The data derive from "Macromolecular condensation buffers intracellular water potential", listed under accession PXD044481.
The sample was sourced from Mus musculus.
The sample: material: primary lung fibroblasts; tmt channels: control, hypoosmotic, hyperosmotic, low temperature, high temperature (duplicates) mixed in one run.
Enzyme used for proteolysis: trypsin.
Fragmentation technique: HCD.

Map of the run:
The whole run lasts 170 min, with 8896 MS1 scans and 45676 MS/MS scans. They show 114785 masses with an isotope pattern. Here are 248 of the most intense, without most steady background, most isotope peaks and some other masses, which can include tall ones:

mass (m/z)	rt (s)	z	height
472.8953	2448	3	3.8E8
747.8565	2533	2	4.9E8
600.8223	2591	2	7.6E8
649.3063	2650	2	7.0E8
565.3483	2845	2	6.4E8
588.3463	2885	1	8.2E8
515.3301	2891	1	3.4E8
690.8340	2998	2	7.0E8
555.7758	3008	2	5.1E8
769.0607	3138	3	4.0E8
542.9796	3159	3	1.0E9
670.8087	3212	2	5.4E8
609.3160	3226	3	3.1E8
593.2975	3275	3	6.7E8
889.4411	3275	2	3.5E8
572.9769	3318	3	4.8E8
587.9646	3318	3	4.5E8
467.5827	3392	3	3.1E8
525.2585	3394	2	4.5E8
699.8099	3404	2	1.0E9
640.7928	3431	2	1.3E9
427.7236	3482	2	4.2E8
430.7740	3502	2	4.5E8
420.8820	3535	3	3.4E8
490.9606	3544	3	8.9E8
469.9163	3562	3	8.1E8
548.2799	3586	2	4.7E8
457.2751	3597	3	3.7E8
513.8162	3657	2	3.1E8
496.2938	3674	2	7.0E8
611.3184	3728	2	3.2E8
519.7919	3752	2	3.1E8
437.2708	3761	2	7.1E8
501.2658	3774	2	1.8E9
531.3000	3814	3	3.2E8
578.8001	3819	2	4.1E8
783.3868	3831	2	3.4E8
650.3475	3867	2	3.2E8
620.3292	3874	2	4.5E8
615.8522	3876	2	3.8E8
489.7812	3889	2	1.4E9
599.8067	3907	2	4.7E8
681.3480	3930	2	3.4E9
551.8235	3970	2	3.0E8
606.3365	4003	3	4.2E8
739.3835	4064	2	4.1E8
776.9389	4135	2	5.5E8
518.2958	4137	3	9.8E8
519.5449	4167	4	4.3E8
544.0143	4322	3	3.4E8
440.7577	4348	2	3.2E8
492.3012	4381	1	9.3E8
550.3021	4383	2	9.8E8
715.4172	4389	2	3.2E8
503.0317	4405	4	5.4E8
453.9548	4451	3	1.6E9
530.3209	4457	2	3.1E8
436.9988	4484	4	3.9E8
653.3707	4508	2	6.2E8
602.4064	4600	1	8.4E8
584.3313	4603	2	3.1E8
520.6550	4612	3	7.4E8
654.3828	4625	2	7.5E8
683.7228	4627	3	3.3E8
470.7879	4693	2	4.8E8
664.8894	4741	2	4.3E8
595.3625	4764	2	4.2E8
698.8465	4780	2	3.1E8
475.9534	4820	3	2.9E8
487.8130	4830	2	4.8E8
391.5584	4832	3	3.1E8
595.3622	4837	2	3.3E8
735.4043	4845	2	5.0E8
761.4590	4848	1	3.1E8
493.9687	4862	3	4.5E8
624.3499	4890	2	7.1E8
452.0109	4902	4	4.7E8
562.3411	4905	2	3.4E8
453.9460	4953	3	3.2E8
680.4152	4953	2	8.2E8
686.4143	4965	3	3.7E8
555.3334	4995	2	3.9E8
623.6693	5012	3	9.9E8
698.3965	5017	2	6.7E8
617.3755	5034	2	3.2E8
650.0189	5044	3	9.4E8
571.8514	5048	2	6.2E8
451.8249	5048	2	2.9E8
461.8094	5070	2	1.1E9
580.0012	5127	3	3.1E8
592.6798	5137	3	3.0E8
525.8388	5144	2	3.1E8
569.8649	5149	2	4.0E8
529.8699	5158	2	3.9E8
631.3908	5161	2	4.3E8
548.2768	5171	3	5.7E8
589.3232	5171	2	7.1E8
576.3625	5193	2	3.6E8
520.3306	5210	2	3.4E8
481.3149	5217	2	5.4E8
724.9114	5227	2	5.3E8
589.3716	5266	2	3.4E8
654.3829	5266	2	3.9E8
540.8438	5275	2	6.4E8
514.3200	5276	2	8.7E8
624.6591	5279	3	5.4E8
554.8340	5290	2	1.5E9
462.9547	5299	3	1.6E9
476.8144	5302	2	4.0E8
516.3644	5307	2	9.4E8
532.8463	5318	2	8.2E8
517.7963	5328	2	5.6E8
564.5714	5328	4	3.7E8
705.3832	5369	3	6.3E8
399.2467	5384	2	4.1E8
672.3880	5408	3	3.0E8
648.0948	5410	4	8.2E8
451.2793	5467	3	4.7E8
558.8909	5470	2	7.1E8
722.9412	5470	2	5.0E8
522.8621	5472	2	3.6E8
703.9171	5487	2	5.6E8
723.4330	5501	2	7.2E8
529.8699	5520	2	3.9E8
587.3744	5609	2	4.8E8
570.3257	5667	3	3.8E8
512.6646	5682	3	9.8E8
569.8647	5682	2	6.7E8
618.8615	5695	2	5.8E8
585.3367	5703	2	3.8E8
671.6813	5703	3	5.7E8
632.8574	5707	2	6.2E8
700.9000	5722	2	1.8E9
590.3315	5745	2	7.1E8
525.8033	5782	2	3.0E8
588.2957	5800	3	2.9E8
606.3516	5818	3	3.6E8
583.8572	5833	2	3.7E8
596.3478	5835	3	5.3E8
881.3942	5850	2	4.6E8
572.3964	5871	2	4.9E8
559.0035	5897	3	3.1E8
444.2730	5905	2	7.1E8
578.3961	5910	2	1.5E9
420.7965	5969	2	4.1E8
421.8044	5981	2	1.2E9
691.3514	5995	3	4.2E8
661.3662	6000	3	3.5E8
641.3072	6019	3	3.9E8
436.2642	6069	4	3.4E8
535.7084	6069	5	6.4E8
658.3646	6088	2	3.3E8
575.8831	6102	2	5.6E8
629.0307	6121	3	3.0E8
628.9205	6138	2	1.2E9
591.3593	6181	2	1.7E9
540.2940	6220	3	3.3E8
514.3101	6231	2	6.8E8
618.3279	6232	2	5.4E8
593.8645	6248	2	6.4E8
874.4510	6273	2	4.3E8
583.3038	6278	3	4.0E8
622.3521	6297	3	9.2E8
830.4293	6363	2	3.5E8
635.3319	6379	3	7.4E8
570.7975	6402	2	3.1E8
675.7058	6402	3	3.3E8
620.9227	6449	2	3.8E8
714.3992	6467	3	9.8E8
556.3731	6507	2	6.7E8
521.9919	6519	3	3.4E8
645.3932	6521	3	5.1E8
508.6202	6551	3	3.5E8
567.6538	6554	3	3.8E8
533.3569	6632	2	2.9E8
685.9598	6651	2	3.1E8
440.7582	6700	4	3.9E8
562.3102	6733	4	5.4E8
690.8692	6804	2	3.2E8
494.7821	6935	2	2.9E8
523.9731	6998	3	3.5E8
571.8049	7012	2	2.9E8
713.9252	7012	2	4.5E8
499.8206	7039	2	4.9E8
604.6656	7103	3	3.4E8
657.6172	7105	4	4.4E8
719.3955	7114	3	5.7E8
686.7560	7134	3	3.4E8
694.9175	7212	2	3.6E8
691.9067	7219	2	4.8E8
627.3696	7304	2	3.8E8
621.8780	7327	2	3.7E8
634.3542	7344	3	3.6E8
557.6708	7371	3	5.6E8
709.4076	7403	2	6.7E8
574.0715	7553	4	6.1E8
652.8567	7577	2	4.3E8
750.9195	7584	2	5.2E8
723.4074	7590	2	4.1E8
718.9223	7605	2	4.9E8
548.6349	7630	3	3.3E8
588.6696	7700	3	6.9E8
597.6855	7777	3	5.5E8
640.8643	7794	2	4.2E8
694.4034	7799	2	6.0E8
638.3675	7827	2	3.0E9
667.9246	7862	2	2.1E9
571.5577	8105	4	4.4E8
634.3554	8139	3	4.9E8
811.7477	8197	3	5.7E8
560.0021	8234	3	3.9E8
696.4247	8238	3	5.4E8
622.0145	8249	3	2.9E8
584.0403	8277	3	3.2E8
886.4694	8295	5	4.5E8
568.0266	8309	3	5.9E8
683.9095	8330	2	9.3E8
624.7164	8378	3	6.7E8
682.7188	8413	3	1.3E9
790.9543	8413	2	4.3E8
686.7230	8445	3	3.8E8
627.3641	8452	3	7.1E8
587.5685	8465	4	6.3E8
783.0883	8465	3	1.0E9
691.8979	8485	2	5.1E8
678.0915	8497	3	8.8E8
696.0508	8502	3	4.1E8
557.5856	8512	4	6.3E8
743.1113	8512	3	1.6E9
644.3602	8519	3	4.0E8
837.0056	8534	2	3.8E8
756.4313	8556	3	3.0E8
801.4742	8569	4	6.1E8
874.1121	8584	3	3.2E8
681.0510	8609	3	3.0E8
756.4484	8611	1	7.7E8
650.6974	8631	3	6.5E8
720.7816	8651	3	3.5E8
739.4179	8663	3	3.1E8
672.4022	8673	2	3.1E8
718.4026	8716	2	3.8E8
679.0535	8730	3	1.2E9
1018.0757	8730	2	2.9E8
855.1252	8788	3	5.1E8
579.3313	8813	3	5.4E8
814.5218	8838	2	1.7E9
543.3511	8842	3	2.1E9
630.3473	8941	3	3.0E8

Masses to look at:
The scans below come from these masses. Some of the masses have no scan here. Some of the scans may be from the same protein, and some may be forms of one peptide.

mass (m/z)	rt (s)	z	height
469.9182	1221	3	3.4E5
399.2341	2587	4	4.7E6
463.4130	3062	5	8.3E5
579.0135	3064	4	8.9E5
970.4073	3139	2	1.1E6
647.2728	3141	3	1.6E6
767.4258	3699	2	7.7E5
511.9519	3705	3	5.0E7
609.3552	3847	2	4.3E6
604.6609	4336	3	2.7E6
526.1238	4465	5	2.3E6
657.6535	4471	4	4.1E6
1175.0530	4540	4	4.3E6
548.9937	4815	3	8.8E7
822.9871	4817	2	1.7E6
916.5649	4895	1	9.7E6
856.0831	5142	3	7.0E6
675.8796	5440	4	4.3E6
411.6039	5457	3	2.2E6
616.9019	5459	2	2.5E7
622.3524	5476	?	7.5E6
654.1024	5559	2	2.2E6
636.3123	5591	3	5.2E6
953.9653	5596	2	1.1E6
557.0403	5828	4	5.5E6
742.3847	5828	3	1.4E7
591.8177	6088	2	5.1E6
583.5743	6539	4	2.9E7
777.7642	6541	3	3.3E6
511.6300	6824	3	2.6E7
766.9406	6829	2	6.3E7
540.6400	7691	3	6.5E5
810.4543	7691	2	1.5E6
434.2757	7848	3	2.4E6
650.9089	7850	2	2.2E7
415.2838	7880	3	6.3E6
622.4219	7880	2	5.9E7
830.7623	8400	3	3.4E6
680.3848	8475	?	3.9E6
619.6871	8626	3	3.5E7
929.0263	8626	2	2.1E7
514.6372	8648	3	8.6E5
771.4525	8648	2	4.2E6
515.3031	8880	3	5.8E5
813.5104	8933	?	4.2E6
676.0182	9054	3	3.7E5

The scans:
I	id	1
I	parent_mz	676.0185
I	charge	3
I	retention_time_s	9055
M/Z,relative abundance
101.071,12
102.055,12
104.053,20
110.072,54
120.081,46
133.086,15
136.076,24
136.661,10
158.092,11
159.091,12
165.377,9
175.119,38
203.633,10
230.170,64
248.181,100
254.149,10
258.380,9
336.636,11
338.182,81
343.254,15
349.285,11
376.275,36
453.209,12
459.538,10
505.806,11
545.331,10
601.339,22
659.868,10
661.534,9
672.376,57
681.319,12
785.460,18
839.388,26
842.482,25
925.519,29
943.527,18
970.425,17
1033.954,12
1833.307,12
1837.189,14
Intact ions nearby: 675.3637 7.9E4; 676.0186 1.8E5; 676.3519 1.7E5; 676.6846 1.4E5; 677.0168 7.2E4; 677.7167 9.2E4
Peptide: (tmt)-LEEALGTLMSALDDYR (99%)
Source protein: Rho family-interacting cell polarization regulator 1 (Ripor1, Q68FE6)
Annotated peaks: 102.055 (imm E), 104.053 (imm M), 136.076 (imm Y), 158.092 (y1-NH3), 175.119 (y1), 230.170 (cleaved tag), 338.182 (y2), 343.254 (b1), 453.209 (y3), 601.339 (b3), 672.376 (b4), 681.319 (y5), 785.460 (b5), 839.388 (y7), 842.482 (b6), 925.519 (b7-H2O), 943.527 (b7), 970.425 (y8)

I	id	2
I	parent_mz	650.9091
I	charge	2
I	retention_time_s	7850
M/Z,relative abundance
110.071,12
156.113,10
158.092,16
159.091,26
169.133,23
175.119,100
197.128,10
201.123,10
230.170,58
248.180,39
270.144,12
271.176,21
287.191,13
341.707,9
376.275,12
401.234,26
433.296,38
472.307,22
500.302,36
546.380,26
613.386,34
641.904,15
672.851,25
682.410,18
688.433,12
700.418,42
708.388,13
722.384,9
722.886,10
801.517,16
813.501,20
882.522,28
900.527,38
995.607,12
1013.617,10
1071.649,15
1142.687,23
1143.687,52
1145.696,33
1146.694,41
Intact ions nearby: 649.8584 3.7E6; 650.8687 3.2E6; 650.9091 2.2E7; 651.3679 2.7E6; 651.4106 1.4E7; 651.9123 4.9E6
Peptide: (tmt)-GNVLSLSLLR (99%)
Source protein: Alpha-mannosidase 2C1 (Man2c1, Q91W89)
Annotated peaks: 158.092 (y1-NH3), 175.119 (y1), 201.123 (int. LS), 230.170 (cleaved tag), 271.176 (y2-NH3), 287.191 (b1), 401.234 (b2), 472.307 (a3), 500.302 (b3), 613.386 (b4), 641.904 (p-H2O++), 682.410 (b5-H2O), 688.433 (y6), 700.418 (b5), 801.517 (y7), 813.501 (b6), 882.522 (b7-H2O), 900.527 (b7), 995.607 (b8-H2O), 1013.617 (b8)

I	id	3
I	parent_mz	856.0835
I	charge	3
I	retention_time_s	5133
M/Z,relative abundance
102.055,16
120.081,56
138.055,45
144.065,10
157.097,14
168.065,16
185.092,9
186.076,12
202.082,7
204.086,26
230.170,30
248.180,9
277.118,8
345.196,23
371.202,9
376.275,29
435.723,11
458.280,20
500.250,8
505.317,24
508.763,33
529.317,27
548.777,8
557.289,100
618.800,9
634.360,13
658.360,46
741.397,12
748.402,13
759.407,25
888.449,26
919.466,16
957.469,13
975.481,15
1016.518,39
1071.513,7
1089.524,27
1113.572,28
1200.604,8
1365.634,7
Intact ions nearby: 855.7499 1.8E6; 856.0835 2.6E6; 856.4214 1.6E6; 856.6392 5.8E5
Peptide: (tmt)-DIAETESNFESPPGNNEEK(tmt) picked at isotope +1 (99%)
Source protein: Inactive tyrosine-protein kinase PEAK1 (Peak1, Q69Z38)
Annotated peaks: 102.055 (imm E), 120.081 (imm F), 157.097 (int. SP-CO), 185.092 (int. SP), 202.082 (int. SN), 230.170 (cleaved tag), 277.118 (int. FE), 345.196 (b1), 376.275 (y1), 458.280 (b2), 500.250 (y7-NH3++), 505.317 (y2), 508.763 (y7++), 529.317 (b3), 548.777 (y8-NH3++), 557.289 (y8++), 634.360 (y3), 658.360 (b4), 741.397 (b5-H2O), 748.402 (y4), 759.407 (b5), 888.449 (b6), 919.466 (y6), 957.469 (b7-H2O), 975.481 (b7), 1016.518 (y7), 1071.513 (b8-H2O), 1089.524 (b8), 1113.572 (y8), 1200.604 (y9), 1365.634 (b10)

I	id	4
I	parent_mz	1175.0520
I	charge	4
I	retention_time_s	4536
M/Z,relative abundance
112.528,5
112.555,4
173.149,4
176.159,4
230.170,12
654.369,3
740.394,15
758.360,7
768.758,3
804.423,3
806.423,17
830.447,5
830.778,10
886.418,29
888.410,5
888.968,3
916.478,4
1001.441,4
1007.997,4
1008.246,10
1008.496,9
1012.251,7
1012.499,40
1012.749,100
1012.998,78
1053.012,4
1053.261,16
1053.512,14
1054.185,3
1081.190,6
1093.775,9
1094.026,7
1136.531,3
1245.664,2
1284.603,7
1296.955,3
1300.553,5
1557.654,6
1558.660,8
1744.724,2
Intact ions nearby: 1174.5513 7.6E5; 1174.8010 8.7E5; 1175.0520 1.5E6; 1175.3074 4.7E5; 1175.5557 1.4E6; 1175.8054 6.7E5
Peptide: unassigned

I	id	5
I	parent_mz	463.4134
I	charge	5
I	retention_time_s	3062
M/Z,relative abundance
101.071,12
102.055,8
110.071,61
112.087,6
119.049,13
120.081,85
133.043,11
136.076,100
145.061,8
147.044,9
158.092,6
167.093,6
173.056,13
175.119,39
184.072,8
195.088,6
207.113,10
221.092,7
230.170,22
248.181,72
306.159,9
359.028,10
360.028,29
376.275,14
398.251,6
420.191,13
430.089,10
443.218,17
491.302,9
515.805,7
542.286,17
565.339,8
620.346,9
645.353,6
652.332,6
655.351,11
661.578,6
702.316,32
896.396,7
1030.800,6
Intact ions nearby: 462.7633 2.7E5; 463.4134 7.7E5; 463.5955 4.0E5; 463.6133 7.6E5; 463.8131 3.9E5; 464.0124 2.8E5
Peptide: (tmt)-YGDGGSSFQSTTGHC(cam)VHMR (90%)
Source protein: Heterogeneous nuclear ribonucleoprotein H2 (Hnrnph2, P70333)
Annotated peaks: 101.071 (imm Q), 110.071 (imm H), 112.087 (imm R-NH3), 120.081 (imm F), 133.043 (imm C(cam)), 136.076 (imm Y), 145.061 (int. GS), 158.092 (y1-NH3), 167.093 (int. GH-CO), 173.056 (int. GD), 175.119 (y1), 195.088 (int. GH), 230.170 (cleaved tag), 306.159 (y2), 420.191 (y6++), 443.218 (y3), 542.286 (y4), 702.316 (y5), 896.396 (y7)

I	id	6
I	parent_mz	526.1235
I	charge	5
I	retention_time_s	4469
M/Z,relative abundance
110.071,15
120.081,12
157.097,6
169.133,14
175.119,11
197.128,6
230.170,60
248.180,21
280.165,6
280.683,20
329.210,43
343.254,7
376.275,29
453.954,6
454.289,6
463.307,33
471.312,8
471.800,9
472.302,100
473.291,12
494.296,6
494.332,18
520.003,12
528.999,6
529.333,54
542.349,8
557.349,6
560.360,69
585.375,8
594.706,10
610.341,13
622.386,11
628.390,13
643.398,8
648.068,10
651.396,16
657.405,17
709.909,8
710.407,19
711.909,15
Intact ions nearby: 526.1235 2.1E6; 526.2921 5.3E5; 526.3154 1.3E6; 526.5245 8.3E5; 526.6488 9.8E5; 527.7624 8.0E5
Peptide: (tmt)-IQK(tmt)DPSTK(tmt)PVTSPPSK(tmt) (99%)
Source protein: Inactive tyrosine-protein kinase PEAK1 (Peak1, Q69Z38)
Annotated peaks: 169.133 (int. PV-CO), 197.128 (int. PV), 230.170 (cleaved tag), 280.683 (y3++), 329.210 (y4++), 343.254 (b1), 376.275 (y1), 454.289 (b2-NH3), 463.307 (y2), 471.312 (b2), 472.302 (b4++), 473.291 (int. K(tmt)D), 529.333 (b8+++), 542.349 (y3-H2O), 560.360 (y3), 594.706 (b10+++), 628.390 (b11+++), 643.398 (int. PSTK(tmt)), 657.405 (p++++)

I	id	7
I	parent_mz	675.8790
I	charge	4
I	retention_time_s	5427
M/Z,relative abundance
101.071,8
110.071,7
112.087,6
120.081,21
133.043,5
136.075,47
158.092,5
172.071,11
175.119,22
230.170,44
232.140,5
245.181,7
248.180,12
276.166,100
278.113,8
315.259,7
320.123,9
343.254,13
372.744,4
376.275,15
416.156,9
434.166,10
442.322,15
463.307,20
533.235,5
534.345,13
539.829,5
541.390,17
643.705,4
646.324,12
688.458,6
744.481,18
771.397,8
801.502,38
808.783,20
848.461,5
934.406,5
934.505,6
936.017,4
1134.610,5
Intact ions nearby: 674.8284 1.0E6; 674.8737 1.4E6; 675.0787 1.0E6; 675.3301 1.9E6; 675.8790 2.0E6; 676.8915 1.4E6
Peptide: (tmt)-LVVFQGNAGNK(tmt)GERPPVSDTR picked at isotope +1 (85%); anything else (15%)
Source protein: Villin-like protein (Vill, Q91YD6)
Annotated peaks: 101.071 (imm Q), 112.087 (imm R-NH3), 120.081 (imm F), 158.092 (y1-NH3), 172.071 (int. GN), 175.119 (y1), 230.170 (cleaved tag), 276.166 (y2), 315.259 (a1), 343.254 (b1), 442.322 (b2), 541.390 (b3), 643.705 (b14+++), 688.458 (b4), 771.397 (y7), 808.783 (b19+++)

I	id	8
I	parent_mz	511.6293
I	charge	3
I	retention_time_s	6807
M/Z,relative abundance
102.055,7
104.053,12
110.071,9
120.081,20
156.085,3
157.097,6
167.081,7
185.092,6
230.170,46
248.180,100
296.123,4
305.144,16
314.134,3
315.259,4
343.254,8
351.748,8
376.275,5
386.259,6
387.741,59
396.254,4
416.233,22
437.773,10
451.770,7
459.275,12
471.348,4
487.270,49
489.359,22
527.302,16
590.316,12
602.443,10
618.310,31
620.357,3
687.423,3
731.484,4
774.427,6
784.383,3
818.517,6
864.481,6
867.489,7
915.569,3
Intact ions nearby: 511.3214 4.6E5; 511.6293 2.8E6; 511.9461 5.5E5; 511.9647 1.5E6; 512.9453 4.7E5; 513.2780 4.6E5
Peptide: (tmt)-GEAMPSELK(tmt)L (99%)
Source protein: Glyoxylate reductase/hydroxypyruvate reductase (Grhpr, Q91Z53)
Annotated peaks: 102.055 (imm E), 104.053 (imm M), 230.170 (cleaved tag), 296.123 (int. PSE-H2O), 314.134 (int. PSE), 416.233 (b2), 459.275 (a3), 471.348 (y2-H2O), 487.270 (b3), 489.359 (y2), 590.316 (a4), 602.443 (y3), 618.310 (b4), 687.423 (int. SELK(tmt)), 731.484 (y4), 784.383 (b6-H2O), 818.517 (y5), 915.569 (y6)

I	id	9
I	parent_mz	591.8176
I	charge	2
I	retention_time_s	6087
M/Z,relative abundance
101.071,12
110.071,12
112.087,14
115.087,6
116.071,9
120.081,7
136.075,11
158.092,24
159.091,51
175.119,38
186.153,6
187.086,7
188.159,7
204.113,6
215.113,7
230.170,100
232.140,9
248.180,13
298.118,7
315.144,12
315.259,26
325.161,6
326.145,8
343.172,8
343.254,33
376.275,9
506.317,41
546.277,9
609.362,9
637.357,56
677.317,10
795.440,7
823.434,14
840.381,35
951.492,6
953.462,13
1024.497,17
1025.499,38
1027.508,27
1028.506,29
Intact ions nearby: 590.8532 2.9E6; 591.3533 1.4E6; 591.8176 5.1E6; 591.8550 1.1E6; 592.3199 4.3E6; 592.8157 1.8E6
Peptide: (tmt)-IYMWQGR (99%)
Source protein: Villin-like protein (Vill, Q91YD6)
Annotated peaks: 101.071 (imm Q), 112.087 (imm R-NH3), 136.075 (imm Y), 158.092 (y1-NH3), 159.091 (imm W), 175.119 (y1), 215.113 (y2-NH3), 230.170 (cleaved tag), 232.140 (y2), 315.144 (int. WQ), 315.259 (a1), 343.172 (y3-NH3), 343.254 (b1), 506.317 (b2), 546.277 (y4), 609.362 (a3), 637.357 (b3), 677.317 (y5), 795.440 (a4), 823.434 (b4), 840.381 (y6), 951.492 (b5)

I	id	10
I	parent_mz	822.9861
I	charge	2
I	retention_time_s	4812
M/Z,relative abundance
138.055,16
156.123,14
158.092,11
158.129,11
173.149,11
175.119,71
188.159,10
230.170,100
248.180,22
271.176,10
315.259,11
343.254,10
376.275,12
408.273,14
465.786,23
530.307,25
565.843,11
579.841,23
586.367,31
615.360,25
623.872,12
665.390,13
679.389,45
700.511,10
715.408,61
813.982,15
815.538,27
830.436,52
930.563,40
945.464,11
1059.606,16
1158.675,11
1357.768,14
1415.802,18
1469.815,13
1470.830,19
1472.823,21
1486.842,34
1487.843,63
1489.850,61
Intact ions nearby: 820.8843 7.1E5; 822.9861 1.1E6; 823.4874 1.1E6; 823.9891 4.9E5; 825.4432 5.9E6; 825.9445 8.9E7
Peptide: (tmt)-LK(tmt)DDEVAQLR (99%)
Source protein: L-lactate dehydrogenase B chain (Ldhb, P16125)
Annotated peaks: 158.092 (y1-NH3), 175.119 (y1), 230.170 (cleaved tag), 271.176 (y2-NH3), 315.259 (a1), 343.254 (b1), 530.307 (b5++), 579.841 (b6++), 586.367 (y5), 615.360 (b7++), 679.389 (b8++), 700.511 (b2), 715.408 (y6), 813.982 (p-H2O++), 815.538 (b3), 830.436 (y7), 930.563 (b4), 945.464 (y8), 1059.606 (b5), 1158.675 (b6), 1357.768 (b8)

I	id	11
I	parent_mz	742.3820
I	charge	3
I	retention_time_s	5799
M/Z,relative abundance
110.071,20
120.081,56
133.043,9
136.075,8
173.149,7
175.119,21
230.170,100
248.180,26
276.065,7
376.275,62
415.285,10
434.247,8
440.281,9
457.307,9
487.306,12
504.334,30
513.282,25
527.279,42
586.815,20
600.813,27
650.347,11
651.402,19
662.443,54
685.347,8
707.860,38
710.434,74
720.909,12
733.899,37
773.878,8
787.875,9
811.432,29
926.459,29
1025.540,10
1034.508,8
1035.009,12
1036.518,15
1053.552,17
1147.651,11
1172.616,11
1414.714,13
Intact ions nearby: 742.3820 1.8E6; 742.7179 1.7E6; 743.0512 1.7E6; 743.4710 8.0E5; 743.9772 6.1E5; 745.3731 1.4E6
Peptide: (tmt)-ARPPSEGEFVDC(cam)FQK(tmt) (99%)
Source protein: Epidermal growth factor receptor kinase substrate 8-like protein 2 (Eps8l2, Q99K30)
Annotated peaks: 120.081 (imm F), 133.043 (imm C(cam)), 230.170 (cleaved tag), 276.065 (int. DC(cam)), 376.275 (y1), 434.247 (b6++), 440.281 (b2-NH3), 457.307 (b2), 487.306 (y2-NH3), 504.334 (y2), 527.279 (b8++), 600.813 (b9++), 650.347 (b10++), 707.860 (b11++), 787.875 (b12++), 811.432 (y4), 926.459 (y5), 1036.518 (b8-NH3), 1053.552 (b8), 1414.714 (b11)

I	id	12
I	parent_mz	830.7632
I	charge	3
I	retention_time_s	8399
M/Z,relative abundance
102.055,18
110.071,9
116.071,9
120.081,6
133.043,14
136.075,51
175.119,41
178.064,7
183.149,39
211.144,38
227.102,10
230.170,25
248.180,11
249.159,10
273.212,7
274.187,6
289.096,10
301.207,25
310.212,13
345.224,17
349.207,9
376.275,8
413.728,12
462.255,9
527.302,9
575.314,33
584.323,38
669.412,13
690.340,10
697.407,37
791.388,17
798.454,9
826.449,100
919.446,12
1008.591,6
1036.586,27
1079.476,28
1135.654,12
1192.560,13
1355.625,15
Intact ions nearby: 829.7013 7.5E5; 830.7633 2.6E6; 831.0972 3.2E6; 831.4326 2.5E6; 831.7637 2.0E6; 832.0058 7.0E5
Peptide: (tmt)-APEGIEPLVYLC(cam)QTDTEAVR (99%)
Source protein: Rho family-interacting cell polarization regulator 1 (Ripor1, Q68FE6)
Annotated peaks: 102.055 (imm E), 133.043 (imm C(cam)), 136.075 (imm Y), 175.119 (y1), 183.149 (int. PL-CO), 211.144 (int. PL), 227.102 (int. PE), 230.170 (cleaved tag), 273.212 (a1), 274.187 (y2), 289.096 (int. C(cam)Q), 301.207 (b1), 310.212 (int. PLV), 345.224 (y3), 527.302 (b3), 575.314 (y5), 584.323 (b4), 669.412 (a5), 690.340 (y6), 697.407 (b5), 791.388 (y7), 798.454 (a6), 826.449 (b6), 919.446 (y8), 1008.591 (a8), 1036.586 (b8), 1079.476 (y9), 1135.654 (b9), 1192.560 (y10), 1355.625 (y11)

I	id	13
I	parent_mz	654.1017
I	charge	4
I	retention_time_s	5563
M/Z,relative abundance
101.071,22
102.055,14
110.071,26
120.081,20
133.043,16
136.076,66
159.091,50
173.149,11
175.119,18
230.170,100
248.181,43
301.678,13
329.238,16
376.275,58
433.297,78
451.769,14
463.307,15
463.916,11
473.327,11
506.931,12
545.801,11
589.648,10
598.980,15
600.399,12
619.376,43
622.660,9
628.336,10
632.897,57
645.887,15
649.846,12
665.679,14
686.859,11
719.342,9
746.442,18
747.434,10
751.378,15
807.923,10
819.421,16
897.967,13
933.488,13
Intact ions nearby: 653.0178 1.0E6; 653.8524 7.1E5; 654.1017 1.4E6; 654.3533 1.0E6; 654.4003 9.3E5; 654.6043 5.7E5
Peptide: (tmt)-AEK(tmt)DSERDELYAQWGK(tmt) picked at isotope +1 (99%)
Source protein: BUD13 homolog (Bud13, Q8R149)
Annotated peaks: 101.071 (imm Q), 102.055 (imm E), 136.076 (imm Y), 159.091 (imm W), 230.170 (cleaved tag), 301.678 (y3-NH3++), 376.275 (y1), 433.297 (y2), 451.769 (b4++), 463.916 (b8+++), 506.931 (b9+++), 598.980 (b11+++), 619.376 (y3), 622.660 (b12+++), 686.859 (b8-NH3++), 747.434 (y4), 751.378 (b9-NH3++), 807.923 (b10-NH3++), 897.967 (b11++), 933.488 (b12++)

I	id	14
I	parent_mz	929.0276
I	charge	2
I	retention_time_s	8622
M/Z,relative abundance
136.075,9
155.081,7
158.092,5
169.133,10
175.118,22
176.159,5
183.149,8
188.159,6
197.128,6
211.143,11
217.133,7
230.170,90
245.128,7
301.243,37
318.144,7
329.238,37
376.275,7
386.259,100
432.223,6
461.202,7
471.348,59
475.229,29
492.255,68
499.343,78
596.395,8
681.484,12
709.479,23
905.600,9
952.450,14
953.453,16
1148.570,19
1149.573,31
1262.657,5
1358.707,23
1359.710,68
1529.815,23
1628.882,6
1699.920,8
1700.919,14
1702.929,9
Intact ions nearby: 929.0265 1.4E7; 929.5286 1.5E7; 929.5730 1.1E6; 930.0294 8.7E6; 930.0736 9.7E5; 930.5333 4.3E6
Peptide: (tmt)-VGLPLPVPFSEPGYR (99%)
Source protein: Epidermal growth factor receptor kinase substrate 8-like protein 2 (Eps8l2, Q99K30)
Annotated peaks: 136.075 (imm Y), 155.081 (int. PG), 158.092 (y1-NH3), 169.133 (int. PV-CO), 175.118 (y1), 183.149 (int. LP-CO), 197.128 (int. PV), 211.143 (int. LP), 217.133 (int. PF-CO), 230.170 (cleaved tag), 245.128 (int. PF), 301.243 (a1), 318.144 (int. PGY), 329.238 (b1), 386.259 (b2), 461.202 (int. PFSE), 471.348 (a3), 475.229 (y4-NH3), 492.255 (y4), 499.343 (b3), 596.395 (b4), 681.484 (a5), 709.479 (b5), 905.600 (b7), 952.450 (y8), 953.453 (y8 13C), 1148.570 (y10), 1358.707 (y12)

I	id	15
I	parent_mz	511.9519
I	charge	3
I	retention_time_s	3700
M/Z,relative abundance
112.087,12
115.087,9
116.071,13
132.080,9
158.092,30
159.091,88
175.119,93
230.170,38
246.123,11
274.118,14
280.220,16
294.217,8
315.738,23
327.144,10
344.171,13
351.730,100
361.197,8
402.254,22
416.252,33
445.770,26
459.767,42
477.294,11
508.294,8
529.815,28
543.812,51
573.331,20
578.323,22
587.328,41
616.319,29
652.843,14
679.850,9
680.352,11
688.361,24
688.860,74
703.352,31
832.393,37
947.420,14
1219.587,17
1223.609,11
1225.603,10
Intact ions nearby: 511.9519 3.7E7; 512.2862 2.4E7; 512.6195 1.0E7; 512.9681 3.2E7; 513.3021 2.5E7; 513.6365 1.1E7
Peptide: (tmt)-K(tmt)DESPASWR (99%)
Source protein: Protein phosphatase 1 regulatory subunit 12A (Ppp1r12a, Q9DBR7)
Annotated peaks: 112.087 (imm R-NH3), 158.092 (y1-NH3), 159.091 (imm W), 175.119 (y1), 230.170 (cleaved tag), 246.123 (int. SW-CO), 274.118 (int. SW), 294.217 (b1++), 344.171 (y2-NH3), 351.730 (b2++), 361.197 (y2), 416.252 (b3++), 459.767 (b4++), 508.294 (b5++), 543.812 (b6++), 578.323 (b7-H2O++), 587.328 (b7++), 616.319 (y5), 703.352 (y6), 832.393 (y7), 947.420 (y8)

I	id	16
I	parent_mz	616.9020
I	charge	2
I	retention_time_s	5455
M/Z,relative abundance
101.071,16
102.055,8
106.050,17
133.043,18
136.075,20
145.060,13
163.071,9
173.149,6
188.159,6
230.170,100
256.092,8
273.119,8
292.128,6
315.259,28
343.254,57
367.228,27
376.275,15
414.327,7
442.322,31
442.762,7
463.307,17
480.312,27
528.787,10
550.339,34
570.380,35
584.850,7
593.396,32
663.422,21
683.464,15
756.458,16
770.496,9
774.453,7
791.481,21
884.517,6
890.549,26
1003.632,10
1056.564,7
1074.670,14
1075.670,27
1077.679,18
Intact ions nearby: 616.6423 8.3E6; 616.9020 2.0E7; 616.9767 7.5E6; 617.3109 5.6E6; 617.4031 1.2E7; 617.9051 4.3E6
Peptide: (tmt)-LVQLSSK(tmt) (99%)
Source protein: Epidermal growth factor receptor kinase substrate 8-like protein 2 (Eps8l2, Q99K30)
Annotated peaks: 101.071 (imm Q), 230.170 (cleaved tag), 315.259 (a1), 343.254 (b1), 376.275 (y1), 414.327 (a2), 442.322 (b2), 463.307 (y2), 550.339 (y3), 570.380 (b3), 663.422 (y4), 683.464 (b4), 770.496 (b5), 774.453 (y5-NH3), 791.481 (y5), 890.549 (y6)

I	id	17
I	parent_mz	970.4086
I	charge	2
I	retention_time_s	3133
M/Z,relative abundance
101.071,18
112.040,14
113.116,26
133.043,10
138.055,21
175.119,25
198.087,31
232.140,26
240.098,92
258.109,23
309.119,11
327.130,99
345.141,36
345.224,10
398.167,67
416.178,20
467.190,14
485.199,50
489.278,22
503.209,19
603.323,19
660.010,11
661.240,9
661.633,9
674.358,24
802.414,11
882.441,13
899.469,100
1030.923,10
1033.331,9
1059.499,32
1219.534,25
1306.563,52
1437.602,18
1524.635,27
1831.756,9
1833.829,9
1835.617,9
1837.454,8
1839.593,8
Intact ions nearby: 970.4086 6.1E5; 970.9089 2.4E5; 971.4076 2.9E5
Peptide: (ac)-SQSASMSC(cam)C(cam)PGAANGSLGR (99%)
Source protein: Epidermal growth factor receptor kinase substrate 8-like protein 2 (Eps8l2, Q99K30)
Annotated peaks: 101.071 (imm Q), 133.043 (imm C(cam)), 175.119 (y1), 232.140 (y2), 240.098 (b2-H2O), 258.109 (b2), 327.130 (b3-H2O), 345.141 (b3), 345.224 (y3), 398.167 (b4-H2O), 416.178 (b4), 485.199 (b5-H2O), 489.278 (y5), 503.209 (b5), 603.323 (y6), 674.358 (y7), 802.414 (y9), 882.441 (y10-NH3), 899.469 (y10), 1059.499 (y11), 1219.534 (y12), 1306.563 (y13), 1437.602 (y14), 1524.635 (y15)

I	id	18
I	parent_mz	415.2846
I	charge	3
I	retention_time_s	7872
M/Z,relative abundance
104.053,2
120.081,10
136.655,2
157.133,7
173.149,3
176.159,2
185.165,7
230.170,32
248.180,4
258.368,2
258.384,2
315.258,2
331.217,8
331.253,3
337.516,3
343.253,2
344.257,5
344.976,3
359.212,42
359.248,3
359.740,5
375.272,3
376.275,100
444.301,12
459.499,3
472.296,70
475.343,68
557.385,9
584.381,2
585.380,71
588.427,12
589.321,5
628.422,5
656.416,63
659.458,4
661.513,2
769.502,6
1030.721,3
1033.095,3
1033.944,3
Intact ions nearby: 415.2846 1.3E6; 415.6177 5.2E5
Peptide: (tmt)-ELLALVK(tmt) (99%)
Source protein: CDK5 regulatory subunit-associated protein 3 (Cdk5rap3, Q99LM2)
Annotated peaks: 230.170 (cleaved tag), 331.217 (a1), 359.212 (b1), 359.248 (y1-NH3), 376.275 (y1), 444.301 (a2), 472.296 (b2), 475.343 (y2), 557.385 (a3), 585.380 (b3), 588.427 (y3), 628.422 (a4), 656.416 (b4), 659.458 (y4), 769.502 (b5)

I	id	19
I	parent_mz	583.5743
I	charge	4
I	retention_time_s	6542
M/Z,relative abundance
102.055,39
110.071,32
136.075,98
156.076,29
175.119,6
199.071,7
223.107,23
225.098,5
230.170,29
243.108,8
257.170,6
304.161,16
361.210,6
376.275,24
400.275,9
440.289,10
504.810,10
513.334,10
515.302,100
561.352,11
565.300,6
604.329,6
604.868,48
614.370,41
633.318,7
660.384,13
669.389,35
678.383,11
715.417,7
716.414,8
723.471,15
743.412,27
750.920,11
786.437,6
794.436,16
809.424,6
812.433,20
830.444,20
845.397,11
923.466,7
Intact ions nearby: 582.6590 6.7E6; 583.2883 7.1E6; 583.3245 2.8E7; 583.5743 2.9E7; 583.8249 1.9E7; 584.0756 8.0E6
Peptide: (tmt)-GLDVESYESLERPLHK(tmt) picked at isotope +1 (99%)
Source protein: Inactive tyrosine-protein kinase PEAK1 (Peak1, Q69Z38)
Annotated peaks: 102.055 (imm E), 110.071 (imm H), 136.075 (imm Y), 230.170 (cleaved tag), 257.170 (y2++), 376.275 (y1), 400.275 (b2), 440.289 (y5++), 504.810 (y6++), 513.334 (y2), 515.302 (b3), 561.352 (y7++), 604.868 (y8++), 614.370 (b4), 660.384 (y9-H2O++), 669.389 (y9++), 715.417 (a5), 716.414 (a5 13C), 723.471 (y4), 743.412 (b5), 750.920 (y10++), 794.436 (y11++), 812.433 (b6-H2O), 830.444 (b6)

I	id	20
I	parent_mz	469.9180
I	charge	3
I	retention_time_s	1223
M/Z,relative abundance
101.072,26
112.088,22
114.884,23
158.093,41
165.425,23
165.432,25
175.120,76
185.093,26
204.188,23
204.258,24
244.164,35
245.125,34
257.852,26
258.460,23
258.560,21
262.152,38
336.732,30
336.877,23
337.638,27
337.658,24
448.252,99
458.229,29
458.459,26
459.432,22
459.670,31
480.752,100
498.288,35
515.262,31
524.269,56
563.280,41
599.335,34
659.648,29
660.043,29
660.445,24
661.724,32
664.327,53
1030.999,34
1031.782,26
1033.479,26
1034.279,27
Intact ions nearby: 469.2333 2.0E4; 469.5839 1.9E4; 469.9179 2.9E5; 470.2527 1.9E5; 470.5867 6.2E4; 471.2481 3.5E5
Peptide: (tmt)-RETQTDSVSR (99%)
Source protein: Protein phosphatase 1 regulatory subunit 12A (Ppp1r12a, Q9DBR7)
Annotated peaks: 101.072 (imm Q), 112.088 (imm R-NH3), 158.093 (y1-NH3), 175.120 (y1), 245.125 (y2-NH3), 262.152 (y2), 448.252 (y4), 480.752 (b6++), 498.288 (b2-NH3), 515.262 (b7-H2O++), 524.269 (b7++), 563.280 (y5), 599.335 (b3-NH3), 664.327 (y6)

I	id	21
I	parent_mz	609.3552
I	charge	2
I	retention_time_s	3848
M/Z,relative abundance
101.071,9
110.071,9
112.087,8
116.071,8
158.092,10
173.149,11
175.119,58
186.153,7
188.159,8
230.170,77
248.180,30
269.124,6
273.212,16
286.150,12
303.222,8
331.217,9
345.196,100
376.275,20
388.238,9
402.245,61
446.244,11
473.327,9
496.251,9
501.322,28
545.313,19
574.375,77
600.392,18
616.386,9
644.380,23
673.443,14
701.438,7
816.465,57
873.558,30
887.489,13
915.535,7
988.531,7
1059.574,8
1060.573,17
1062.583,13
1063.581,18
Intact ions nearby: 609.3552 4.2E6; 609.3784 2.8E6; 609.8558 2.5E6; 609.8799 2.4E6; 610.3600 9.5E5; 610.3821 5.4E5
Peptide: (tmt)-TGLVTDVQR (99%)
Source protein: BUD13 homolog (Bud13, Q8R149)
Annotated peaks: 101.071 (imm Q), 112.087 (imm R-NH3), 158.092 (y1-NH3), 175.119 (y1), 230.170 (cleaved tag), 286.150 (y2-NH3), 303.222 (a1), 331.217 (b1), 388.238 (b2), 402.245 (y3), 473.327 (a3), 501.322 (b3), 600.392 (b4), 673.443 (a5), 701.438 (b5), 816.465 (b6), 887.489 (y8), 915.535 (b7)

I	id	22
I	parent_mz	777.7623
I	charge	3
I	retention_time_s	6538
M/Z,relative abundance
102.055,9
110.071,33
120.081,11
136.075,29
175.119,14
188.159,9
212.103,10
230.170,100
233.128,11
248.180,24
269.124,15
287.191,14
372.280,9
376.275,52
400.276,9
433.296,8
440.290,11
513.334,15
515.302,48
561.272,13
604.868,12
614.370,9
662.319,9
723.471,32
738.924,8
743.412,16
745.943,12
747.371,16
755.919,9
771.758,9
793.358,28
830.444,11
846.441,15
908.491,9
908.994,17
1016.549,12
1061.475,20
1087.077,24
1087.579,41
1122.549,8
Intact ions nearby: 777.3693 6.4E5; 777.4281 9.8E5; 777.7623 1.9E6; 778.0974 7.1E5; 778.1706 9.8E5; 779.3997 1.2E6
Peptide: (tmt)-GLDVESYESLERPLHK(tmt) picked at isotope +1 (99%)
Source protein: Inactive tyrosine-protein kinase PEAK1 (Peak1, Q69Z38)
Annotated peaks: 102.055 (imm E), 110.071 (imm H), 136.075 (imm Y), 230.170 (cleaved tag), 287.191 (b1), 372.280 (a2), 376.275 (y1), 400.276 (b2), 440.290 (y5++), 513.334 (y2), 515.302 (b3), 604.868 (y8++), 614.370 (b4), 723.471 (y4), 743.412 (b5), 771.758 (p-NH3+++), 830.444 (b6), 908.491 (y13++), 908.994 (y13++ 13C), 1122.549 (b8)

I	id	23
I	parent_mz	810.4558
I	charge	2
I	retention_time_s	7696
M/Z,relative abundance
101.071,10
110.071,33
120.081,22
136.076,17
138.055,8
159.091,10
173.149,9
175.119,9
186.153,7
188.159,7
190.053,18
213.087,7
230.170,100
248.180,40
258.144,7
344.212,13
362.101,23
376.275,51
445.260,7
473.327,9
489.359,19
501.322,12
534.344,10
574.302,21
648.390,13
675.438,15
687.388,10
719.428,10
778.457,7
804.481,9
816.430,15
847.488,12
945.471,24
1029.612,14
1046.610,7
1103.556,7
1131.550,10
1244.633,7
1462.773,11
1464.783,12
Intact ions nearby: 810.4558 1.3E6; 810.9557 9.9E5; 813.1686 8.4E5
Peptide: (tmt)-NTELEEWLK(tmt) (99%)
Source protein: Nibrin (Nbn, Q9R207)
Annotated peaks: 159.091 (imm W), 230.170 (cleaved tag), 344.212 (b1), 376.275 (y1), 445.260 (b2), 489.359 (y2), 574.302 (b3), 675.438 (y3), 687.388 (b4), 804.481 (y4), 816.430 (b5), 945.471 (b6), 1046.610 (y6), 1103.556 (a7), 1131.550 (b7), 1244.633 (b8)

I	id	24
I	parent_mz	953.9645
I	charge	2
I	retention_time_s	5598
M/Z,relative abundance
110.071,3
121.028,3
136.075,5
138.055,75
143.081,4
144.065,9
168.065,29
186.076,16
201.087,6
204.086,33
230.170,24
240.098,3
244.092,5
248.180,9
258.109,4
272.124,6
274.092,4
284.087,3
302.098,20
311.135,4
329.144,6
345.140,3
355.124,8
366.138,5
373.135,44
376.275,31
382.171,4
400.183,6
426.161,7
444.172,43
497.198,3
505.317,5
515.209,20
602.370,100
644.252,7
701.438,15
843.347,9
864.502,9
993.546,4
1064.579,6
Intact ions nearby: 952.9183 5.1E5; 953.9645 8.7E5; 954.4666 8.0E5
Peptide: (ac)-SGDAAAEQAAEYVPEK(tmt) (99%)
Source protein: Cleavage stimulation factor subunit 3 (Cstf3, Q99LI7)
Annotated peaks: 136.075 (imm Y), 143.081 (int. AA), 201.087 (int. AE), 230.170 (cleaved tag), 240.098 (int. EQ-H2O), 244.092 (int. GDA), 258.109 (int. EQ), 272.124 (int. AAE), 284.087 (b3-H2O), 302.098 (b3), 311.135 (int. AEQ-H2O), 329.144 (int. AEQ), 345.140 (a4), 355.124 (b4-H2O), 373.135 (b4), 376.275 (y1), 400.183 (int. AAEQ), 426.161 (b5-H2O), 444.172 (b5), 497.198 (b6-H2O), 505.317 (y2), 515.209 (b6), 602.370 (y3), 644.252 (b7), 701.438 (y4), 843.347 (b9), 864.502 (y5), 993.546 (y6), 1064.579 (y7)

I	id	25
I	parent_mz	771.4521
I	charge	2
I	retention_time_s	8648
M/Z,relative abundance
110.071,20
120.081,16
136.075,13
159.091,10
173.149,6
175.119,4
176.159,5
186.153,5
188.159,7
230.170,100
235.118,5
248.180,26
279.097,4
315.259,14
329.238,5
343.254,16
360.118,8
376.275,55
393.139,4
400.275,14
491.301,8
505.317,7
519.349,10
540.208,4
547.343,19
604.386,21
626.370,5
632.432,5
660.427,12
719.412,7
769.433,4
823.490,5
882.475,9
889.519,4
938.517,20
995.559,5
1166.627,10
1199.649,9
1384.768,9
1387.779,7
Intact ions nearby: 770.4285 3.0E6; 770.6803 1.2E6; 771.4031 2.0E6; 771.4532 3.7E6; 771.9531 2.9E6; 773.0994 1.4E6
Peptide: (tmt)-LGFLYDLDK(tmt) (99%)
Source protein: Rho family-interacting cell polarization regulator 1 (Ripor1, Q68FE6)
Annotated peaks: 120.081 (imm F), 136.075 (imm Y), 230.170 (cleaved tag), 279.097 (int. YD), 315.259 (a1), 343.254 (b1), 376.275 (y1), 400.275 (b2), 491.301 (y2), 519.349 (a3), 547.343 (b3), 604.386 (y3), 632.432 (a4), 660.427 (b4), 719.412 (y4), 823.490 (b5), 882.475 (y5), 938.517 (b6), 995.559 (y6), 1166.627 (b8), 1199.649 (y8)

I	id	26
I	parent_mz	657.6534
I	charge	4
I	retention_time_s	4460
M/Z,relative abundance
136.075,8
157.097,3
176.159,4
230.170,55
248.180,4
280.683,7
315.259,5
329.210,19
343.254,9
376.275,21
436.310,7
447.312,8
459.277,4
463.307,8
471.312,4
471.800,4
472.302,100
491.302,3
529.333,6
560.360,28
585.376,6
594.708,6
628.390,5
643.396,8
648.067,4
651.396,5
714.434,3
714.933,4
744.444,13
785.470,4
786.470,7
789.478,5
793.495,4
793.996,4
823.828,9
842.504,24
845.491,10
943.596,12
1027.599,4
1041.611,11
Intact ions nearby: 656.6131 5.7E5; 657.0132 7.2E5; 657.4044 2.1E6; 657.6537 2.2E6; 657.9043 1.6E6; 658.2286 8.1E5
Peptide: (tmt)-IQK(tmt)DPSTK(tmt)PVTSPPSK(tmt) picked at isotope +1 (99%)
Source protein: Inactive tyrosine-protein kinase PEAK1 (Peak1, Q69Z38)
Annotated peaks: 230.170 (cleaved tag), 280.683 (y3++), 315.259 (a1), 329.210 (y4++), 343.254 (b1), 376.275 (y1), 463.307 (y2), 471.312 (b2), 472.302 (b4++), 529.333 (b8+++), 560.360 (y3), 594.708 (b10+++), 628.390 (b11+++), 643.396 (int. PSTK(tmt)), 744.444 (y5), 785.470 (y11-NH3++), 793.495 (b8++), 793.996 (b8++ 13C), 842.504 (y12++), 845.491 (y6), 943.596 (b4), 1041.611 (y8)

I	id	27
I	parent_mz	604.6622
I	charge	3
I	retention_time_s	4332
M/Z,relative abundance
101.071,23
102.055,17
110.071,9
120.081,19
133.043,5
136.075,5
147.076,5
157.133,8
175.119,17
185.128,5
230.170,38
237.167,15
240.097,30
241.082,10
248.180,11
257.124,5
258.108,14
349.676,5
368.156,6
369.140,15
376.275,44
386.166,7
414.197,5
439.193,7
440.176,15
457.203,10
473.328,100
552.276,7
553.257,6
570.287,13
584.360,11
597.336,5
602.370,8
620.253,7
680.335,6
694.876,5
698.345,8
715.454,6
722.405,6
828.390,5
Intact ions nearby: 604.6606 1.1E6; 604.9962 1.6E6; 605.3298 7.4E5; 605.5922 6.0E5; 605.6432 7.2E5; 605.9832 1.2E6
Peptide: QQEALQEQAALEPK(tmt) (99%)
Source protein: CDK5 regulatory subunit-associated protein 3 (Cdk5rap3, Q99LM2)
Annotated peaks: 101.071 (a1), 102.055 (imm E), 157.133 (int. AL-CO), 185.128 (int. AL), 230.170 (cleaved tag), 237.167 (y2++), 240.097 (b2-NH3), 257.124 (b2), 258.108 (int. QE), 368.156 (b3-H2O), 369.140 (b3-NH3), 376.275 (y1), 386.166 (b3), 439.193 (b4-H2O), 440.176 (b4-NH3), 457.203 (b4), 473.328 (y2), 552.276 (b5-H2O), 553.257 (b5-NH3), 570.287 (b5), 584.360 (y3-H2O), 602.370 (y3), 680.335 (b6-H2O), 698.345 (b6), 715.454 (y4)

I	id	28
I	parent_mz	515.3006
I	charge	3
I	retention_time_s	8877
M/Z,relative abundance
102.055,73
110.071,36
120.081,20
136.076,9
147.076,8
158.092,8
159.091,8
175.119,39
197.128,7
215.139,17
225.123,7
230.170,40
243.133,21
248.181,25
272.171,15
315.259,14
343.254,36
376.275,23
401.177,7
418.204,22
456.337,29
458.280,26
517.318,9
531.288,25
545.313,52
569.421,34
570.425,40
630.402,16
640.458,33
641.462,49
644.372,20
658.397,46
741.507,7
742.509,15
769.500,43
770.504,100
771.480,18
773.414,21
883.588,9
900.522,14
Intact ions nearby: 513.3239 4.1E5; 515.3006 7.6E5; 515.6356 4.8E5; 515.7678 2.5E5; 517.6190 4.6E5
Peptide: (tmt)-IDSLLELLQDR (99%)
Source protein: Coiled-coil domain-containing protein 141 (Ccdc141, E9Q8Q6)
Annotated peaks: 102.055 (imm E), 158.092 (y1-NH3), 175.119 (y1), 230.170 (cleaved tag), 315.259 (a1), 343.254 (b1), 401.177 (y3-NH3), 418.204 (y3), 458.280 (b2), 517.318 (a3), 531.288 (y4), 545.313 (b3), 630.402 (a4), 644.372 (y5), 658.397 (b4), 771.480 (b5), 773.414 (y6), 900.522 (b6)

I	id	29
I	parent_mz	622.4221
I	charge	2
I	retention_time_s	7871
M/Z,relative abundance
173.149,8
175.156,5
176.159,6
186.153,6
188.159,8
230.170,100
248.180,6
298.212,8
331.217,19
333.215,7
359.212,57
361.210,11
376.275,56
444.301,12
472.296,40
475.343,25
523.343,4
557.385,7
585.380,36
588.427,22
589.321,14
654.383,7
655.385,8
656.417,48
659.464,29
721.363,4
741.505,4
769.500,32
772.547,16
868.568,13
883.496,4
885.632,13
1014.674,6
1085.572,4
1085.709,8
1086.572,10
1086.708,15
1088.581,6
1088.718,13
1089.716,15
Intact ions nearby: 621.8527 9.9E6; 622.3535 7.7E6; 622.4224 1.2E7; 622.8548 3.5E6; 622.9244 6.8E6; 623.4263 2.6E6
Same neutral mass as scan 18, at another charge and at about the same time. Recurring here: that scan's b2, b3, b4, b5, y1, y2, y3 and y4.
Peptide: (tmt)-ELLALVK(tmt) (99%)
Source protein: CDK5 regulatory subunit-associated protein 3 (Cdk5rap3, Q99LM2)
Annotated peaks: 230.170 (cleaved tag), 298.212 (int. LLA), 331.217 (a1), 359.212 (b1), 376.275 (y1), 444.301 (a2), 472.296 (b2), 475.343 (y2), 557.385 (a3), 585.380 (b3), 588.427 (y3), 656.417 (b4), 659.464 (y4), 741.505 (a5), 769.500 (b5), 772.547 (y5), 868.568 (b6), 885.632 (y6)

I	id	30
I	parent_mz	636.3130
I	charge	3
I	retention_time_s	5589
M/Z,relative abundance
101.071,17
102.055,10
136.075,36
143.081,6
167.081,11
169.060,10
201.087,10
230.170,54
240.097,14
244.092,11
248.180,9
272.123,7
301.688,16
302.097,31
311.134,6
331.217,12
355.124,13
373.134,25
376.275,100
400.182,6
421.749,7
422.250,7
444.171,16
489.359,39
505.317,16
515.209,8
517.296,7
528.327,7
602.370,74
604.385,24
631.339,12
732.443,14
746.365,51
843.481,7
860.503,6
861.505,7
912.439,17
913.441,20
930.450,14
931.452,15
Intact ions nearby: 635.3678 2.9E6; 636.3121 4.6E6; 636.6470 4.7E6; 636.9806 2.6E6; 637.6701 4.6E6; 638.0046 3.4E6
The same neutral mass as scan 24, in a different charge state and at about the same time. Recurring here: scan 24's b3, b4, b5, b6, y1, y2 and y3.
Peptide: (ac)-SGDAAAEQAAEYVPEK(tmt) (90%)
Source protein: Cleavage stimulation factor subunit 3 (Cstf3, Q99LI7)
Annotated peaks: 101.071 (imm Q), 102.055 (a1), 136.075 (imm Y), 143.081 (int. AA), 169.060 (b2-H2O), 201.087 (int. AE), 230.170 (cleaved tag), 244.092 (int. GDA), 272.123 (int. AAE), 301.688 (y3++), 302.097 (b3), 355.124 (b4-H2O), 373.134 (b4), 376.275 (y1), 400.182 (int. AAEQ), 444.171 (b5), 505.317 (y2), 515.209 (b6), 602.370 (y3)

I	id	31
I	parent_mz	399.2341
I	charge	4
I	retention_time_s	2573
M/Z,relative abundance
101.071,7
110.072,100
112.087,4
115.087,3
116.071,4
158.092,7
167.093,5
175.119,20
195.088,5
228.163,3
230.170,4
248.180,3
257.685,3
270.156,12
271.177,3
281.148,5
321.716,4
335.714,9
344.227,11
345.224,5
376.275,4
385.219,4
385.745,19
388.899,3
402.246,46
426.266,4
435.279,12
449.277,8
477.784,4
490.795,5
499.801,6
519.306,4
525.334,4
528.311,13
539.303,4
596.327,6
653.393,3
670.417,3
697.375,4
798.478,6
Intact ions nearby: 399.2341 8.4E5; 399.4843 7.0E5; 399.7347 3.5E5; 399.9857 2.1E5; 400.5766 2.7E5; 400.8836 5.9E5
Peptide: (tmt)-RGVQQVTGHGGLR (99%)
Source protein: NADH dehydrogenase [ubiquinone] 1 alpha subcomplex subunit 12 (Ndufa12, Q7TMF3)
Annotated peaks: 101.071 (imm Q), 110.072 (imm H), 112.087 (imm R-NH3), 158.092 (y1-NH3), 167.093 (int. GH-CO), 175.119 (y1), 195.088 (int. GH), 230.170 (cleaved tag), 270.156 (y5++), 271.177 (y2-NH3), 335.714 (b4++), 345.224 (y3), 385.219 (y4-NH3), 402.246 (y4), 426.266 (b2-NH3), 449.277 (b6++), 490.795 (b7-H2O++), 499.801 (b7++), 519.306 (b8-H2O++), 525.334 (b3-NH3), 528.311 (b8++), 539.303 (y5), 596.327 (y6), 653.393 (b4-NH3), 670.417 (b4), 697.375 (y7), 798.478 (b5)

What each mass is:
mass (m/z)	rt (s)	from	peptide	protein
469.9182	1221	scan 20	(tmt)-RETQTDSVSR	Ppp1r12a
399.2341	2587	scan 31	(tmt)-RGVQQVTGHGGLR	Ndufa12
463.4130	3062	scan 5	(tmt)-YGDGGSSFQSTTGHC(cam)VHMR	Hnrnph2
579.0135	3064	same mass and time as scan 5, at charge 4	(tmt)-YGDGGSSFQSTTGHC(cam)VHMR	Hnrnph2
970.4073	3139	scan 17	(ac)-SQSASMSC(cam)C(cam)PGAANGSLGR	Eps8l2
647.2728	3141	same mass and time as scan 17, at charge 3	(ac)-SQSASMSC(cam)C(cam)PGAANGSLGR	Eps8l2
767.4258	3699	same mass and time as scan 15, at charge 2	(tmt)-K(tmt)DESPASWR	Ppp1r12a
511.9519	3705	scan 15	(tmt)-K(tmt)DESPASWR	Ppp1r12a
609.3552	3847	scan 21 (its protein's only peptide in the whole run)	(tmt)-TGLVTDVQR	Bud13 (rests on one peptide)
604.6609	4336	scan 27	QQEALQEQAALEPK(tmt)	Cdk5rap3
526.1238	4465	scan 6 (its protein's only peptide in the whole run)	(tmt)-IQK(tmt)DPSTK(tmt)PVTSPPSK(tmt)	Peak1 (rests on one peptide)
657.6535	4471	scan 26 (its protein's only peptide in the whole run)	(tmt)-IQK(tmt)DPSTK(tmt)PVTSPPSK(tmt) picked at isotope +1	Peak1 (rests on one peptide)
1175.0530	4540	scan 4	unlabelled	-
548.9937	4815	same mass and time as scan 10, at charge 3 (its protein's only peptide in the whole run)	(tmt)-LK(tmt)DDEVAQLR	Ldhb (rests on one peptide)
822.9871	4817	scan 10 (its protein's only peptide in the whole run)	(tmt)-LK(tmt)DDEVAQLR	Ldhb (rests on one peptide)
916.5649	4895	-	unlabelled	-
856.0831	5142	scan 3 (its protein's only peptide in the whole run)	(tmt)-DIAETESNFESPPGNNEEK(tmt) picked at isotope +1	Peak1 (rests on one peptide)
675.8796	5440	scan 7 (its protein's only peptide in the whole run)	(tmt)-LVVFQGNAGNK(tmt)GERPPVSDTR picked at isotope +1	Vill (rests on one peptide)
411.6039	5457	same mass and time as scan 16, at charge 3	(tmt)-LVQLSSK(tmt)	Eps8l2
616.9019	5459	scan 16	(tmt)-LVQLSSK(tmt)	Eps8l2
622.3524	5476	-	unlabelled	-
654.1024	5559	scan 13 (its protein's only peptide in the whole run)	(tmt)-AEK(tmt)DSERDELYAQWGK(tmt) picked at isotope +1	Bud13 (rests on one peptide)
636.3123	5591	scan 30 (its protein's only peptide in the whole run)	(ac)-SGDAAAEQAAEYVPEK(tmt)	Cstf3 (rests on one peptide)
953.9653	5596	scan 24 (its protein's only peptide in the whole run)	(ac)-SGDAAAEQAAEYVPEK(tmt)	Cstf3 (rests on one peptide)
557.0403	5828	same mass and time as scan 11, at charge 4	(tmt)-ARPPSEGEFVDC(cam)FQK(tmt)	Eps8l2
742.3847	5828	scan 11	(tmt)-ARPPSEGEFVDC(cam)FQK(tmt)	Eps8l2
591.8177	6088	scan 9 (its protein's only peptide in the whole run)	(tmt)-IYMWQGR	Vill (rests on one peptide)
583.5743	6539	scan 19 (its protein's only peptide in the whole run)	(tmt)-GLDVESYESLERPLHK(tmt) picked at isotope +1	Peak1 (rests on one peptide)
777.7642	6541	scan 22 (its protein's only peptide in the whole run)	(tmt)-GLDVESYESLERPLHK(tmt) picked at isotope +1	Peak1 (rests on one peptide)
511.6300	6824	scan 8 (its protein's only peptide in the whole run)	(tmt)-GEAMPSELK(tmt)L	Grhpr (rests on one peptide)
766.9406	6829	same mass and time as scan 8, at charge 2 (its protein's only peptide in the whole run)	(tmt)-GEAMPSELK(tmt)L	Grhpr (rests on one peptide)
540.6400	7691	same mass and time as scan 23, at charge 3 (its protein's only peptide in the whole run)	(tmt)-NTELEEWLK(tmt)	Nbn (rests on one peptide)
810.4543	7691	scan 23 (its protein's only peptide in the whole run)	(tmt)-NTELEEWLK(tmt)	Nbn (rests on one peptide)
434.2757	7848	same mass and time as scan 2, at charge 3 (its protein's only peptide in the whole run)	(tmt)-GNVLSLSLLR	Man2c1 (rests on one peptide)
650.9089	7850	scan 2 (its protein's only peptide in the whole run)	(tmt)-GNVLSLSLLR	Man2c1 (rests on one peptide)
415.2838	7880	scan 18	(tmt)-ELLALVK(tmt)	Cdk5rap3
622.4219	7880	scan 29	(tmt)-ELLALVK(tmt)	Cdk5rap3
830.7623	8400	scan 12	(tmt)-APEGIEPLVYLC(cam)QTDTEAVR	Ripor1
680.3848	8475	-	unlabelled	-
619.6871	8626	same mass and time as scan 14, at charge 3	(tmt)-VGLPLPVPFSEPGYR	Eps8l2
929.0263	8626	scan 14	(tmt)-VGLPLPVPFSEPGYR	Eps8l2
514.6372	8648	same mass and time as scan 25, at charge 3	(tmt)-LGFLYDLDK(tmt)	Ripor1
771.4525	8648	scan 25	(tmt)-LGFLYDLDK(tmt)	Ripor1
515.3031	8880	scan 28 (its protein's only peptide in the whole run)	(tmt)-IDSLLELLQDR	Ccdc141 (rests on one peptide)
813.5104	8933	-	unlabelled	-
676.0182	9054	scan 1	(tmt)-LEEALGTLMSALDDYR	Ripor1

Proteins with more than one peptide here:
- Scans 1, 12 and 25: 3 peptides of Rho family-interacting cell polarization regulator 1 (Ripor1, Q68FE6). These scans cover residues 112-120, 794-809 and 1162-1181 of its 1223 residues.
- Scans 3, 6, 19, 22 and 26: 3 peptides of Inactive tyrosine-protein kinase PEAK1 (Peak1, Q69Z38). These scans cover residues 380-398, 841-856 and 1198-1213 of its 1735 residues.
- Scans 7 and 9: 2 peptides of Villin-like protein (Vill, Q91YD6). These scans cover residues 294-300 and 489-509 of its 859 residues.
- Scans 11, 14, 16 and 17: 4 peptides of Epidermal growth factor receptor kinase substrate 8-like protein 2 (Eps8l2, Q99K30). These scans cover residues 2-20, 78-84, 224-238 and 309-323 of its 729 residues.
- Scans 13 and 21: 2 peptides of BUD13 homolog (Bud13, Q8R149). These scans cover residues 447-455 and 502-517 of its 637 residues.
- Scans 15 and 20: 2 peptides of Protein phosphatase 1 regulatory subunit 12A (Ppp1r12a, Q9DBR7). These scans cover residues 429-437 and 879-888 of its 1029 residues.
- Scans 18, 27 and 29: 2 peptides of CDK5 regulatory subunit-associated protein 3 (Cdk5rap3, Q99LM2). These scans cover residues 178-184 and 455-468 of its 503 residues.